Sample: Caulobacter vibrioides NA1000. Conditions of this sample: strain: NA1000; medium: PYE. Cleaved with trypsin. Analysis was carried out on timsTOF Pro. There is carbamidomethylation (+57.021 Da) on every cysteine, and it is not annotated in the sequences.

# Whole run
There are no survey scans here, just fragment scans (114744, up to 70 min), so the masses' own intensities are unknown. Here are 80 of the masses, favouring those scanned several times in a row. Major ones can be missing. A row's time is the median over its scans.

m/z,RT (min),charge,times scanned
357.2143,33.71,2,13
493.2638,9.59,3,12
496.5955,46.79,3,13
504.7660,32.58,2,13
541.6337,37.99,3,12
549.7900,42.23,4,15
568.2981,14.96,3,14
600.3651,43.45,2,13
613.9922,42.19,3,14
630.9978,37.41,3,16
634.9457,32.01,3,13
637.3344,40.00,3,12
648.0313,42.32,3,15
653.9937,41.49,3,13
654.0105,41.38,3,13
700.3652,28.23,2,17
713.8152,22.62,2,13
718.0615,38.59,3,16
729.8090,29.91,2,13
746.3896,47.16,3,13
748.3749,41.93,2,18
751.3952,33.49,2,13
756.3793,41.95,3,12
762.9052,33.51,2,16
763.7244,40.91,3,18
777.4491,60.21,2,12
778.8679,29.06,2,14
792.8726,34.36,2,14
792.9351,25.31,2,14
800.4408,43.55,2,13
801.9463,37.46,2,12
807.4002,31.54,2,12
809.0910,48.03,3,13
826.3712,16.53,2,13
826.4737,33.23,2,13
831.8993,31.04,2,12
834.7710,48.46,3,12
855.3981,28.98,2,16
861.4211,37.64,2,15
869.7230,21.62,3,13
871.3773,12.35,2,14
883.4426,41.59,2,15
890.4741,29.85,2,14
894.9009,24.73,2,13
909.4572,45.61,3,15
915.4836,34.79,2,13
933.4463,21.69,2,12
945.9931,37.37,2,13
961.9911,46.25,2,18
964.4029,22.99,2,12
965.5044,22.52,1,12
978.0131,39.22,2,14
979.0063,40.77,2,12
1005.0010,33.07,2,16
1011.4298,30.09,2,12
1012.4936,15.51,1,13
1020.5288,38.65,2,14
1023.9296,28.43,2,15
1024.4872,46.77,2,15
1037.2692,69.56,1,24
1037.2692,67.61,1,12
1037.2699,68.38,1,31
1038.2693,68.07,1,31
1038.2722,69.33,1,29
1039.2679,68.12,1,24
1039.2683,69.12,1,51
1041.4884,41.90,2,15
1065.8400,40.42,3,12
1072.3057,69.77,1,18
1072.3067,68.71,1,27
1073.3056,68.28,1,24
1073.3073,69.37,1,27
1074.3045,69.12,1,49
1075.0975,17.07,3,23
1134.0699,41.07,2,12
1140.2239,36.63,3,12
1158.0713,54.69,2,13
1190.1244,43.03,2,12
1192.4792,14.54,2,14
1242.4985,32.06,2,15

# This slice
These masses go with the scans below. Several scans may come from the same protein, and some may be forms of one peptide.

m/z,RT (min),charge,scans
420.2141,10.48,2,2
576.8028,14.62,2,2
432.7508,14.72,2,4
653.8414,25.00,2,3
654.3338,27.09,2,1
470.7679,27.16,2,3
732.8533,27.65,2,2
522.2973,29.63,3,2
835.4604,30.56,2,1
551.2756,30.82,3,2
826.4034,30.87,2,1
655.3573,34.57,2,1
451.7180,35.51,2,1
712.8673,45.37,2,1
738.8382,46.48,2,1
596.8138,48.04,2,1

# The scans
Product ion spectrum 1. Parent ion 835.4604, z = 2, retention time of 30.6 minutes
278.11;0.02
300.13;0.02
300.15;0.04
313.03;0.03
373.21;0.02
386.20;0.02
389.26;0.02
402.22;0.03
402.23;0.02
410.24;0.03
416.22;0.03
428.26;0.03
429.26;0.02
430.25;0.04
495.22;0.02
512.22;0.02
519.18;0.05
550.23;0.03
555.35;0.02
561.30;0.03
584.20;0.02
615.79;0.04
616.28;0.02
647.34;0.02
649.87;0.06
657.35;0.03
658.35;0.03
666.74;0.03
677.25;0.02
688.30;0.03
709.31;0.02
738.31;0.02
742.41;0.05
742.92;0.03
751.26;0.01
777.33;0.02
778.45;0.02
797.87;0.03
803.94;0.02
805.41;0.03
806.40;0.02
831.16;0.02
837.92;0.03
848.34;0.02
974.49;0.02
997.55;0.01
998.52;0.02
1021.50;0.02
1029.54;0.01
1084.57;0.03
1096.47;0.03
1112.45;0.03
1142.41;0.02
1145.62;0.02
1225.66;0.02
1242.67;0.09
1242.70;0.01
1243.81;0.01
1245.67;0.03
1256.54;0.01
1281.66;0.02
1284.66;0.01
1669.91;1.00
Peak identities:
ion	m/z
precursor	1669.91
y12	1242.67
b3	300.15
y5	561.30
b4-H2O	410.24
y6	658.35
b13	1281.66
y11	1145.62
y12-NH3	1225.66
Matches:
  GELKPSTLVSPGDTIR [90%]
From: Polysaccharide export protein (CCNA_00168, A0A0H3C4L8)

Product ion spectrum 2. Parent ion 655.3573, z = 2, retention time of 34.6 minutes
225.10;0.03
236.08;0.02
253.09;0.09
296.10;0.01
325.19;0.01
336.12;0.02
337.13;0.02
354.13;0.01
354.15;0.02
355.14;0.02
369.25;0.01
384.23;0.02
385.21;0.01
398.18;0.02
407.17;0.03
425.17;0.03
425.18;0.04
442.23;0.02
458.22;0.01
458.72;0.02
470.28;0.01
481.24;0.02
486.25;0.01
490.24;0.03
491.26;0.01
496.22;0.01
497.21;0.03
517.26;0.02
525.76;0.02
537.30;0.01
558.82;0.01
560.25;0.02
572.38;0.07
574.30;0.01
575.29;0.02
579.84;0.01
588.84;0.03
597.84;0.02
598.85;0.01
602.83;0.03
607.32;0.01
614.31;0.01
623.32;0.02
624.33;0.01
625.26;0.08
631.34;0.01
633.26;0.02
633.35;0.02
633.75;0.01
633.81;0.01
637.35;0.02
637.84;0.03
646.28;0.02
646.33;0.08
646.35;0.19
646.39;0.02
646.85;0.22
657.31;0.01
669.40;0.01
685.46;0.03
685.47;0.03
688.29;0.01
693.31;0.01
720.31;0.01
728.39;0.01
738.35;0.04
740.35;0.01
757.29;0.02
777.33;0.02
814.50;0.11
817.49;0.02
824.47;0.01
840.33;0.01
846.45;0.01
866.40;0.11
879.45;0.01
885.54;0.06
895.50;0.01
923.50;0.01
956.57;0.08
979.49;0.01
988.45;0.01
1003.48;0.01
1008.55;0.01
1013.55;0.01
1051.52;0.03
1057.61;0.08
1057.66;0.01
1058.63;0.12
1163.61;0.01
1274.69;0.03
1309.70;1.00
Peak identities:
ion	m/z
precursor	1309.70
precursor-NH3++	646.85
precursor-H2O++	646.35
b9	866.40
y8	814.50
b2	253.09
y10	956.57
y11	1057.61
b6	625.26
y6	572.38
y9	885.54
b4	425.18
b7	738.35
a2	225.10
b4-H2O	407.17
b10++	490.24
y12-H2O++	588.84
y7	685.46
b3	354.15
b3-H2O	336.12
b8++	398.18
b11++	525.76
y12++	597.84
b10-H2O++	481.24
b10	979.49
AAEL internal	385.21
y10-NH3++	470.28
b5	496.22
b12	1163.61
ALAL internal	369.25
Matches:
  DHTAAELGALALK [99%]
From: Glycerophosphoryl diester phosphodiesterase (CCNA_02240, A0A0H3C9X0)

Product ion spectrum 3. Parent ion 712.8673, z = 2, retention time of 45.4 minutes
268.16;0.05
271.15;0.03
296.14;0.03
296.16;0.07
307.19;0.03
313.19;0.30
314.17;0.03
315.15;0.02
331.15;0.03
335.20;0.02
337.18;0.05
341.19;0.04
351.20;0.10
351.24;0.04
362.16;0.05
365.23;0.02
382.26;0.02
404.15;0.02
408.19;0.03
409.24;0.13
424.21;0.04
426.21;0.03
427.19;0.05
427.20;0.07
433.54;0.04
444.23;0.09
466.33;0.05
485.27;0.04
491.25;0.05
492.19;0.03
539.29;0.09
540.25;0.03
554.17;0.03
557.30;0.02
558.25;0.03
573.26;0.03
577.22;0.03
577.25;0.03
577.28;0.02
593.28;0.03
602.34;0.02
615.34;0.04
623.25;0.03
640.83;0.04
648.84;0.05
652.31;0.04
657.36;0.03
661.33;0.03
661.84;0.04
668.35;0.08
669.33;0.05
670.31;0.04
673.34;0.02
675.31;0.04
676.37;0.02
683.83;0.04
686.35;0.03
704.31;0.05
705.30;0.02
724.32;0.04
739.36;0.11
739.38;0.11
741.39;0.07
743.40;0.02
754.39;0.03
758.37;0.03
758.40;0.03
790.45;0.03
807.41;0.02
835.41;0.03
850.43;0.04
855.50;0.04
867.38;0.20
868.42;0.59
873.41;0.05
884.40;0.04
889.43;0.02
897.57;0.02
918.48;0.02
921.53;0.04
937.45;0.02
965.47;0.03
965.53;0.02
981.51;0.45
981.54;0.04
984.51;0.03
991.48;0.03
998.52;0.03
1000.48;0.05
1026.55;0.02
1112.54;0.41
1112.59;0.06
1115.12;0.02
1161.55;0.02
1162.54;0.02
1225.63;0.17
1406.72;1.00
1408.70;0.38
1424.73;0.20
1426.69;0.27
Peak identities:
ion	m/z
y7	868.42
y8	981.51
y9	1112.54
b3	313.19
precursor	1424.73
y10	1225.63
y3	409.24
y6	739.38
b4	444.23
y5	668.35
b3-NH3	296.16
b4-NH3	427.20
b6-NH3	669.33
y11++	648.84
IEA internal	314.17
b6	686.35
b4-H2O	426.21
b5	557.30
b10-NH3	1162.54
Matches:
  QALMIEAMQYVK [99%]
From: Glycosyltransferase (CCNA_01065, A0A0H3C5G2)

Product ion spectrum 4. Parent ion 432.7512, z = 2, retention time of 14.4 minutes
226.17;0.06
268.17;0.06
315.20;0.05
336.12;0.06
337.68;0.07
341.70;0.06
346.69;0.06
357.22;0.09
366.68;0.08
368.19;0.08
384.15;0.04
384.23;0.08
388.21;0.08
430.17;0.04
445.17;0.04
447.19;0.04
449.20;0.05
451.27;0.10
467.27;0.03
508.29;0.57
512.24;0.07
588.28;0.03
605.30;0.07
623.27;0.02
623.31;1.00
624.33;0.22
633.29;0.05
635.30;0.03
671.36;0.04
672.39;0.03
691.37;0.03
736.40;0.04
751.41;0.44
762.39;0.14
Peak identities:
ion	m/z
y5	623.31
y4	508.29
y6	751.41
y3	451.27
b3	357.22
y5-H2O	605.30
DGY internal	336.12
Matches:
  LKDGYLR [99%]
From: Polysaccharide export protein (CCNA_00168, A0A0H3C4L8)

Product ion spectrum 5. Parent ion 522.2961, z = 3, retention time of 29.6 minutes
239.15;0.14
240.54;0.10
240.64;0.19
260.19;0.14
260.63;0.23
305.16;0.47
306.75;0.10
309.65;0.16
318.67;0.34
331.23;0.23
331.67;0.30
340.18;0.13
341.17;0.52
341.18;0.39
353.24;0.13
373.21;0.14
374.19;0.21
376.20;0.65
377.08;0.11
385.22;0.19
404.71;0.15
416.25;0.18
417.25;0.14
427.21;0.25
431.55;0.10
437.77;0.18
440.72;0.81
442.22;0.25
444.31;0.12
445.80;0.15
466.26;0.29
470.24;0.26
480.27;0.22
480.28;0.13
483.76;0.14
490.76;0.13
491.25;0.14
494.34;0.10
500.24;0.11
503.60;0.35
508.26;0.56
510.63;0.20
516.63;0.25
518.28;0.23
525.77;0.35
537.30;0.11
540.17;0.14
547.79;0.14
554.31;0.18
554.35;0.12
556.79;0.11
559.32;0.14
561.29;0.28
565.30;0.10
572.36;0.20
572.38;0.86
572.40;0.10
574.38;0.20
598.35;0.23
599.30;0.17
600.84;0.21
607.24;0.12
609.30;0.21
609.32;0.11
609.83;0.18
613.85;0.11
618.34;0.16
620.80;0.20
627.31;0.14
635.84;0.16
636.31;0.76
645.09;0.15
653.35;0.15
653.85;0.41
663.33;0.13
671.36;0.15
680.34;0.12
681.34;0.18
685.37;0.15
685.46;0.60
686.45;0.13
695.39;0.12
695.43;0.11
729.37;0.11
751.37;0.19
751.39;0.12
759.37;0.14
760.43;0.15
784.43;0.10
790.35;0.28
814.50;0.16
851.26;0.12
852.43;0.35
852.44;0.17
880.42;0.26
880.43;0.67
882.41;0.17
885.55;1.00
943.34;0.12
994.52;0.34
Relative to scan 2, this peptide measures about 255.17 Da heavier. The peaks in common include scan 2's y6, y7, y8 and y9. Shifted by that mass: scan 2's b2 to 508.26 (b4 here), b3 to 609.30 (b5 here), b4 to 680.34 (b6 here), b5 to 751.39 (b7 here), b6 to 880.42 (b8 here).
Peak identities:
ion	m/z
y9	885.55
y6	572.38
b8++	440.72
b7++	376.20
y7	685.46
b4	508.26
b5++	305.16
a8	852.43
b10++	525.77
b6-H2O++	331.67
b11++	561.29
b8	880.42
precursor-NH3+++	516.63
y3	331.23
a4	480.27
b5	609.30
y8	814.50
b13++	653.35
b2-NH3	239.15
y4	444.31
b6	680.34
b7	751.39
b12-NH3++	609.32
Matches:
  VRDHTAAELGALALK [99%]
From: Glycerophosphoryl diester phosphodiesterase (CCNA_02240, A0A0H3C9X0)

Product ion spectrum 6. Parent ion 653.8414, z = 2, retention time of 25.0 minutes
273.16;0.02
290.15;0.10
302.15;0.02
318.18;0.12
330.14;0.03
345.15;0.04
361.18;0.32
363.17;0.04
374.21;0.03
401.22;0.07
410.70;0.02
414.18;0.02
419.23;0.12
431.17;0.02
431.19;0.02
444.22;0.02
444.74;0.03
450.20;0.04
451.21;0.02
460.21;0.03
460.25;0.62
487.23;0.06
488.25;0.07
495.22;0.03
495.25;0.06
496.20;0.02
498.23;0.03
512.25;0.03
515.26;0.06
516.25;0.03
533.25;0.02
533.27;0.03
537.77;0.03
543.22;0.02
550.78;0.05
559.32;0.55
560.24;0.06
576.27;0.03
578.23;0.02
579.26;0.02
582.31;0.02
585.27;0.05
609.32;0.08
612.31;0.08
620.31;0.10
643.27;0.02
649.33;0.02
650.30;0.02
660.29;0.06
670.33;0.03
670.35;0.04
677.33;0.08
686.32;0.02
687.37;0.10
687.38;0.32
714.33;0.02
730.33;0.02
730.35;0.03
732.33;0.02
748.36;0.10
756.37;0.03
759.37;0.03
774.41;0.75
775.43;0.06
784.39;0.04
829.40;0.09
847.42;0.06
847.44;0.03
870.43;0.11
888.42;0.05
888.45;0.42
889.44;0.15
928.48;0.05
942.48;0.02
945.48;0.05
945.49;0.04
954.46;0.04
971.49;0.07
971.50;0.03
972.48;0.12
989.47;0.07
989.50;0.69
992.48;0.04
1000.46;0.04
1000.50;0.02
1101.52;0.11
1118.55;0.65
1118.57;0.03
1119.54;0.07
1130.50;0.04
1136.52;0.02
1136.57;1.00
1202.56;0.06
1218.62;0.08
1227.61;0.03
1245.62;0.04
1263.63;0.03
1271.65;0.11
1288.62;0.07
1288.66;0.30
Peak identities:
ion	m/z
y10	1136.57
y7	774.41
y9	989.50
y10-H2O	1118.55
y4	460.25
y5	559.32
y8	888.45
y3	361.18
y6	687.38
b4	419.23
y9-NH3	972.48
b3	318.18
b7	748.36
b6	620.31
y2	290.15
y11-NH3	1218.62
y11-H2O++	609.32
b4-H2O	401.22
y9-H2O	971.49
y10-NH3	1119.54
b5-H2O	515.26
y9++	495.25
b9-H2O	928.48
y6-NH3	670.35
FTN internal	363.17
FTNS internal	450.20
b8	847.44
b5-NH3	516.25
b7-H2O	730.35
b5	533.27
b10-NH3	1000.50
TNSQ internal	431.19
Matches:
  AVFTNSQVVADR [99%]
From: Glycosyltransferase (CCNA_01065, A0A0H3C5G2)

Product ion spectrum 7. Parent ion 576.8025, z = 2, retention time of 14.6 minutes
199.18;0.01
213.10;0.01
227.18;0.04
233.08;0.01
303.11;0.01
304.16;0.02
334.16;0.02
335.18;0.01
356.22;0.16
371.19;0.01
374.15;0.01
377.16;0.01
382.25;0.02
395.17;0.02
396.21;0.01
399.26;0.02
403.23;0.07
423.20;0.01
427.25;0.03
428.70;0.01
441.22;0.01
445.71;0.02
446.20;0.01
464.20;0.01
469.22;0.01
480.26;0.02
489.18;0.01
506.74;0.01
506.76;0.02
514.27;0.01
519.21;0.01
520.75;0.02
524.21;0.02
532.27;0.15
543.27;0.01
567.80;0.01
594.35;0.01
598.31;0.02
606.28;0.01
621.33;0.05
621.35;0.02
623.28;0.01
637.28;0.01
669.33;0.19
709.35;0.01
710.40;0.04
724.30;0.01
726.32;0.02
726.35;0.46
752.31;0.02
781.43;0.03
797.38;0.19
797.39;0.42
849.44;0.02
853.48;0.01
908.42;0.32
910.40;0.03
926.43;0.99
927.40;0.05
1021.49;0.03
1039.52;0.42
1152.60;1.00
Peak identities:
ion	m/z
precursor	1152.60
y8	926.43
y6	726.35
y7	797.39
y9	1039.52
y8-H2O	908.42
y5	669.33
b3	356.22
y4	532.27
y3	403.23
b6	621.33
b2	227.18
b4	427.25
a4	399.26
EAGH internal	395.17
y2	304.16
b8	849.44
GHEV internal	423.20
a2	199.18
precursor-H2O++	567.80
IEAG internal	371.19
Matches:
  LIEAGHEVER [99%]
From: Glycosyltransferase (CCNA_01065, A0A0H3C5G2)
Likely interfering peptide: AACAALGVHER, charge 2, m/z 577.79; its peaks: b3 303.11, y3 441.22, y6 710.40, y7 781.43

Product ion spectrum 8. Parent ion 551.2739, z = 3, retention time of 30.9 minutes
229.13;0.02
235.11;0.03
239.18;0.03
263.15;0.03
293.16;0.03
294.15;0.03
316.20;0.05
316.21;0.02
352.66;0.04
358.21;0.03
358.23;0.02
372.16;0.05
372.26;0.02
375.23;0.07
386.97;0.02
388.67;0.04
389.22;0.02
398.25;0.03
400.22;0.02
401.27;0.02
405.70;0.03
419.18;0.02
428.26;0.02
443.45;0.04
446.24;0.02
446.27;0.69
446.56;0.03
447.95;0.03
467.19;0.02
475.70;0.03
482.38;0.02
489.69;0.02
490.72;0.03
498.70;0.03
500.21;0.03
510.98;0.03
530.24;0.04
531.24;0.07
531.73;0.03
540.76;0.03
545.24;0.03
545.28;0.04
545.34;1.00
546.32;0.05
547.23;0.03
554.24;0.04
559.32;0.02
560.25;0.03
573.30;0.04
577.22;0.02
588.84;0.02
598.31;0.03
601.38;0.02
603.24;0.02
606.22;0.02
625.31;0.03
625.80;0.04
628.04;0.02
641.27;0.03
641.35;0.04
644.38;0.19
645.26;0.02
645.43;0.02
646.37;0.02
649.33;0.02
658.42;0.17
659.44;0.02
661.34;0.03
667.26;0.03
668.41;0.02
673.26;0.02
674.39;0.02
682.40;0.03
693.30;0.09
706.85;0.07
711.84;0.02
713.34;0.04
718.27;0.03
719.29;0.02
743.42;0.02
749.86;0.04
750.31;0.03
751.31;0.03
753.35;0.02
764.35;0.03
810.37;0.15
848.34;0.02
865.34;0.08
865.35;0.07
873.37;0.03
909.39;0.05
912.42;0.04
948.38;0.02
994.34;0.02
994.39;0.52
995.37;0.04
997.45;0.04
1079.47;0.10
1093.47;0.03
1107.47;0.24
Peak identities:
ion	m/z
y5	545.34
y4	446.27
b9	994.39
b10	1107.47
y6	658.42
a10	1079.47
b6	693.30
b8	865.34
y3	375.23
b3	372.16
precursor-H2O+++	545.28
b5	530.24
b10++	554.24
b2	235.11
y3-NH3	358.21
b10-H2O++	545.24
b7	750.31
y4-H2O	428.26
Matches:
  FSHTGYGDEIVAISR [99%]
From: Glycosyltransferase (CCNA_01065, A0A0H3C5G2)

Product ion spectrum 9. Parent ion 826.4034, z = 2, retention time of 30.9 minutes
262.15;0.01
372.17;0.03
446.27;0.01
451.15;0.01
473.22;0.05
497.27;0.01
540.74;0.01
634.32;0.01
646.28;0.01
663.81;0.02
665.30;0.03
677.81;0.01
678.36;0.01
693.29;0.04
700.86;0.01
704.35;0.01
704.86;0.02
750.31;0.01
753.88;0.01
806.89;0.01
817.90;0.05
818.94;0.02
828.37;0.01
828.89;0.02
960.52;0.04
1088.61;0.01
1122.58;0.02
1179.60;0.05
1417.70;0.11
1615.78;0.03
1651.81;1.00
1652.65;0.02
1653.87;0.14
The same neutral mass as scan 8, in a different charge state and at about the same time. Recurring here: that scan's b3, b6, b7 and y4.
Peak identities:
ion	m/z
precursor	1651.81
y13	1417.70
b4	473.22
precursor-NH3++	817.90
y11	1179.60
b6	693.29
a6	665.30
b3	372.17
y10	1122.58
y2	262.15
y4	446.27
b7	750.31
Matches:
  FSHTGYGDEIVAISR [99%]
From: Glycosyltransferase (CCNA_01065, A0A0H3C5G2)

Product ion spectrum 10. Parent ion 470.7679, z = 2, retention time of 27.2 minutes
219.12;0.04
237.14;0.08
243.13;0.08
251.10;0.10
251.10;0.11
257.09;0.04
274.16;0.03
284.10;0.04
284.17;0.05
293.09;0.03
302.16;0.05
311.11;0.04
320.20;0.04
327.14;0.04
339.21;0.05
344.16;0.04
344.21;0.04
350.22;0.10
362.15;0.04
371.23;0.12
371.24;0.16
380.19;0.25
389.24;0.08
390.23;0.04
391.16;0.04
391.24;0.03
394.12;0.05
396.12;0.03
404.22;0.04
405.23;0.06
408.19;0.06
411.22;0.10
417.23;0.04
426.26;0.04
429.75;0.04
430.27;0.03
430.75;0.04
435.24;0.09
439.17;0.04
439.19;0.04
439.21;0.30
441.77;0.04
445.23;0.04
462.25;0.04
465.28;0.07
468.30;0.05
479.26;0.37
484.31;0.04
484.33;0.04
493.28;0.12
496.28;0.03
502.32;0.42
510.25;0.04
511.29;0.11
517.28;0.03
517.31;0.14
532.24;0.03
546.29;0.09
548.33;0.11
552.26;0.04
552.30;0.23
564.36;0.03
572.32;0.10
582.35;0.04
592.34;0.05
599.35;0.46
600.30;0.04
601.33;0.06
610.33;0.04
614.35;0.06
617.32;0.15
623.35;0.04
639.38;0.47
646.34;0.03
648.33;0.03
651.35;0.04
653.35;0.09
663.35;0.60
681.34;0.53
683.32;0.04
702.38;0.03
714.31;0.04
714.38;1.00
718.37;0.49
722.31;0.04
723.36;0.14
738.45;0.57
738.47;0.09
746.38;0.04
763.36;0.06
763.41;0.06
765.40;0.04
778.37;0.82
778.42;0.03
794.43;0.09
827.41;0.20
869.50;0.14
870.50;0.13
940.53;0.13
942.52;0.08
Peak identities:
ion	m/z
y6	738.45
b6	681.34
y5	639.38
y4	502.32
VHIE internal	479.26
b4	439.21
HIE internal	380.19
b5	552.30
y7	869.50
precursor	940.53
y3-H2O	371.23
HIEL internal	493.28
a4	411.22
a6	653.35
b7	794.43
y3	389.24
b3	302.16
y4-H2O	484.31
y5++	320.20
precursor-NH3++	462.25
a3	274.16
Matches:
  AMVHIELK [99%]
From: Glycerophosphoryl diester phosphodiesterase (CCNA_02240, A0A0H3C9X0)

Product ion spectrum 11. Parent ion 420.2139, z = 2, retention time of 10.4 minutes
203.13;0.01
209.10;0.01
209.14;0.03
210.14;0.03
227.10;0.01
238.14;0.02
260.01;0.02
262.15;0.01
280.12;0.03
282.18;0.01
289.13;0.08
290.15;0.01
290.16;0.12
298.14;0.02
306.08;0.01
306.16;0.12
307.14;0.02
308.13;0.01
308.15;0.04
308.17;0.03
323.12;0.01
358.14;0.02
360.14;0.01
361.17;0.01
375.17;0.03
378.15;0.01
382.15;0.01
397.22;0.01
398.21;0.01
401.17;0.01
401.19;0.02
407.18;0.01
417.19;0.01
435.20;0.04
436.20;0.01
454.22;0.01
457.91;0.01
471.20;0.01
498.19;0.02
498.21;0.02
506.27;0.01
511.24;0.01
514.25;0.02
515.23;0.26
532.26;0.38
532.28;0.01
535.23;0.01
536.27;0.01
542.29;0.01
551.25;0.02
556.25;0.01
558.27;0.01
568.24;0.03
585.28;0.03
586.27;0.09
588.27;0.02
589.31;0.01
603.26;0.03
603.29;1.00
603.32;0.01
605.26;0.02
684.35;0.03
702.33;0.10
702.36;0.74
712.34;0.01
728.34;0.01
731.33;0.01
Peak identities:
ion	m/z
y5	603.29
y6	702.36
y4	532.26
y4-NH3	515.23
y2	306.16
b3-H2O	290.16
y5-NH3	586.27
y2-NH3	289.13
y3	435.20
a2	209.14
b3	308.17
y6-H2O	684.35
y5-H2O	585.28
APE internal	298.14
y4-H2O	514.25
y3-H2O	417.19
PE internal	227.10
Matches:
  HVAPEMR [99%]
From: Glycerophosphoryl diester phosphodiesterase (CCNA_02240, A0A0H3C9X0)

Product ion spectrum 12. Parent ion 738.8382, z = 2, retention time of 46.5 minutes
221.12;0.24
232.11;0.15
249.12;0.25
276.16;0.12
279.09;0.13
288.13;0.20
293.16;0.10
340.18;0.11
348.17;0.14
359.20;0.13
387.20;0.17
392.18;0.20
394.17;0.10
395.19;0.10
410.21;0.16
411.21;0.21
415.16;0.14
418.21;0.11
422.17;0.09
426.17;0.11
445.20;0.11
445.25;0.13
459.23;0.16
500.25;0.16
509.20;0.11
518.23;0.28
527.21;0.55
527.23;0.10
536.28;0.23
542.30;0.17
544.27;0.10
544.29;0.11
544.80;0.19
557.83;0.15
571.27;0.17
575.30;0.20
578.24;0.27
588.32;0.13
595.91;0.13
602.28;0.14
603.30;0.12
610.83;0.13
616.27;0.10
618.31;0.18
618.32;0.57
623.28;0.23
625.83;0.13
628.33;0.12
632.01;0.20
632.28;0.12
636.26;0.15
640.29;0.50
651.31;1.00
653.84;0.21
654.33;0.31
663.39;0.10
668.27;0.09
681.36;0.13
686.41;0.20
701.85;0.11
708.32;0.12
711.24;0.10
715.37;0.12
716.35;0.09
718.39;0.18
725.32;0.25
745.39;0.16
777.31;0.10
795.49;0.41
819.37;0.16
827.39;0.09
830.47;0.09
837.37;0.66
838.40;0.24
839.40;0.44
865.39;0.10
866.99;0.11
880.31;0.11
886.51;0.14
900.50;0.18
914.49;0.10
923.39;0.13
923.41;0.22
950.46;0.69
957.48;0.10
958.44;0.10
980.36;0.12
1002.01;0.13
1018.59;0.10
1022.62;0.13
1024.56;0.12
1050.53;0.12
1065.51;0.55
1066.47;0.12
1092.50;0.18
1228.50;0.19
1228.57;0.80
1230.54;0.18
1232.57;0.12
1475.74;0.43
Peak identities:
ion	m/z
y5	651.31
y9	1228.57
y7	950.46
y8	1065.51
b4	527.21
b5	640.29
b2	249.12
y4	536.28
YDL internal	392.18
y6-H2O	819.37
b7-H2O	923.39
y3-NH3	418.21
FYD internal	426.17
b4-H2O	509.20
b3-H2O	394.17
Matches:
  TFYDLWDTPYR [99%]
From: Glycosyltransferase (CCNA_01065, A0A0H3C5G2)

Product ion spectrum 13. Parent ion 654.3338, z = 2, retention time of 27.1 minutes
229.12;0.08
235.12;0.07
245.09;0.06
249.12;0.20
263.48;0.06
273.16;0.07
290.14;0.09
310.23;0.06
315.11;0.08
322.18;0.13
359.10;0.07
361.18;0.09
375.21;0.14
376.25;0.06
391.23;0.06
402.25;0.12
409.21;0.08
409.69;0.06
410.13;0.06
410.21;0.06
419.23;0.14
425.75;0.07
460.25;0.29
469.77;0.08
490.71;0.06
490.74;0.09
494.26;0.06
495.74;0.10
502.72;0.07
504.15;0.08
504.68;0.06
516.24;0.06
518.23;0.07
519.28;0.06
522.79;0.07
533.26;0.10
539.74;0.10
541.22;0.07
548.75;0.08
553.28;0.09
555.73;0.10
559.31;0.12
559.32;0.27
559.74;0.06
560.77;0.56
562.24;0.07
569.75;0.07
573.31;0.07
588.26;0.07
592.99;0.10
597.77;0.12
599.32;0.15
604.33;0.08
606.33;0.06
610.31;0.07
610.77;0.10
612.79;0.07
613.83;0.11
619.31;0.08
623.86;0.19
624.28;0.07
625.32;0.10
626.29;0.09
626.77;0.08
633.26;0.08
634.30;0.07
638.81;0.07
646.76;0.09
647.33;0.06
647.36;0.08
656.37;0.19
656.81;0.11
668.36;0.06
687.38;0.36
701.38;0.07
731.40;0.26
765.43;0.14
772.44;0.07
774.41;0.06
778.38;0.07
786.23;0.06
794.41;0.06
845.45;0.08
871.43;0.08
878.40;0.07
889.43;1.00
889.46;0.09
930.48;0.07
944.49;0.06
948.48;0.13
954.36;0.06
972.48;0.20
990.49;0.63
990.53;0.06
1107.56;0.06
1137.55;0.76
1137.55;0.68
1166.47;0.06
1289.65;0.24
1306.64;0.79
Relative to scan 6, this peptide measures about 0.98 Da heavier. The peaks in common include scan 6's b4, y2, y3, y4, y5, y6 and y7. Shifted by that mass, divided by the ion's charge: that scan's y8 to 889.43, y9 to 990.49, y9++ to 495.74, y10 to 1137.55.
Peak identities:
ion	m/z
y8	889.43
y10	1137.55
y9	990.49
y10-NH3++	560.77
y6	687.38
y4	460.25
y5	559.32
y9-H2O	972.48
b4	419.23
y9++	495.74
y3	361.18
y2	290.14
y8-H2O	871.43
y11-NH3++	610.31
y7	774.41
b5-H2O	516.24
Matches:
  AVFTN[Deamidated]SQVVADR [99%]
From: Glycosyltransferase (CCNA_01065, A0A0H3C5G2)

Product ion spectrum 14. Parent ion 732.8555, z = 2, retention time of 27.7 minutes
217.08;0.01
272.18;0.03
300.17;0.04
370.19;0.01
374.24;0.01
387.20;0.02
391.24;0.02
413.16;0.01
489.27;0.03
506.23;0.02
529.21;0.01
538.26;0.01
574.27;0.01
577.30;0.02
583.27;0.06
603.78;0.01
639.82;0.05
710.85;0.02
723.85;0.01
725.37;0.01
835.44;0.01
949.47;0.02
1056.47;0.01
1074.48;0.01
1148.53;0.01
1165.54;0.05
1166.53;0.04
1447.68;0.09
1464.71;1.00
Peak identities:
ion	m/z
y10++	583.27
y11++	639.82
y10	1165.54
b2	300.17
a2	272.18
y3	391.24
y5	577.30
y8	949.47
b3	387.20
b9	1074.48
y10-H2O++	574.27
b9-H2O	1056.47
y10-NH3	1148.53
precursor-H2O++	723.85
Matches:
  WISEDEKADMLK [99%]
From: Glycosyltransferase (CCNA_01065, A0A0H3C5G2)

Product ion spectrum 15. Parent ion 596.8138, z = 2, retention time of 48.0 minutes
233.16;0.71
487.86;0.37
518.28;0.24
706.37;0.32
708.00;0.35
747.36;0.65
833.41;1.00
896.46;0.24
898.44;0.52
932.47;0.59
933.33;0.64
Peak identities:
ion	m/z
y6	833.41
a2	233.16
y7	932.47
y4	518.28
Matches:
  FIVEWLEEK [90%]
From: Glycosyltransferase (CCNA_01065, A0A0H3C5G2)

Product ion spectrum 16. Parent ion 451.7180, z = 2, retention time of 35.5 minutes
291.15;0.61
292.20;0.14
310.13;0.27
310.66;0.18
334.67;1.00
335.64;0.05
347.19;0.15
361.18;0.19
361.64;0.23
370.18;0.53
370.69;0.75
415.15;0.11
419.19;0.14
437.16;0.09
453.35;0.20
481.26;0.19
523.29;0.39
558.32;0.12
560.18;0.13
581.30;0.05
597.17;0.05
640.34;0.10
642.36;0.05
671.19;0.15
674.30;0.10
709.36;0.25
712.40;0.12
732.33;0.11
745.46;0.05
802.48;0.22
Peak identities: no ion series assigned
Matches: no peptide assigned

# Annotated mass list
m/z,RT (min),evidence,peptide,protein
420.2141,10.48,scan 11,HVAPEMR,Glycerophosphoryl diester phosphodiesterase (A0A0H3C9X0)
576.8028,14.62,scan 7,LIEAGHEVER,Glycosyltransferase (A0A0H3C5G2)
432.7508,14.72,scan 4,LKDGYLR,Polysaccharide export protein (A0A0H3C4L8)
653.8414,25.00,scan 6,AVFTNSQVVADR,Glycosyltransferase (A0A0H3C5G2)
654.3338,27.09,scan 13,AVFTN[Deamidated]SQVVADR,Glycosyltransferase (A0A0H3C5G2)
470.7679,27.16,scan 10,AMVHIELK,Glycerophosphoryl diester phosphodiesterase (A0A0H3C9X0)
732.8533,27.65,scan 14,WISEDEKADMLK,Glycosyltransferase (A0A0H3C5G2)
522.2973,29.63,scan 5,VRDHTAAELGALALK,Glycerophosphoryl diester phosphodiesterase (A0A0H3C9X0)
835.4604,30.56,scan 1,GELKPSTLVSPGDTIR,Polysaccharide export protein (A0A0H3C4L8)
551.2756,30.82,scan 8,FSHTGYGDEIVAISR,Glycosyltransferase (A0A0H3C5G2)
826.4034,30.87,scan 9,FSHTGYGDEIVAISR,Glycosyltransferase (A0A0H3C5G2)
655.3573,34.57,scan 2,DHTAAELGALALK,Glycerophosphoryl diester phosphodiesterase (A0A0H3C9X0)
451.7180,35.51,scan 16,unassigned,-
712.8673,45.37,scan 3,QALMIEAMQYVK,Glycosyltransferase (A0A0H3C5G2)
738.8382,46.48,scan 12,TFYDLWDTPYR,Glycosyltransferase (A0A0H3C5G2)
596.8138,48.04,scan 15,FIVEWLEEK,Glycosyltransferase (A0A0H3C5G2)

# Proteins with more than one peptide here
- Scans 1 and 4: 2 peptides of Polysaccharide export protein (CCNA_00168, A0A0H3C4L8). These scans cover residues 105-111 and 177-192 of its 198 residues.
- Scans 2, 5, 10 and 11: 4 peptides of Glycerophosphoryl diester phosphodiesterase (CCNA_02240, A0A0H3C9X0). These scans cover residues 83-97, 117-124 and 184-190 of its 257 residues.
- Scans 3, 6, 7, 8, 9, 12, 13, 14 and 15: 7 peptides of Glycosyltransferase (CCNA_01065, A0A0H3C5G2). These scans cover residues 19-37, 93-103, 131-142, 164-178, 185-196 and 235-246 of its 345 residues.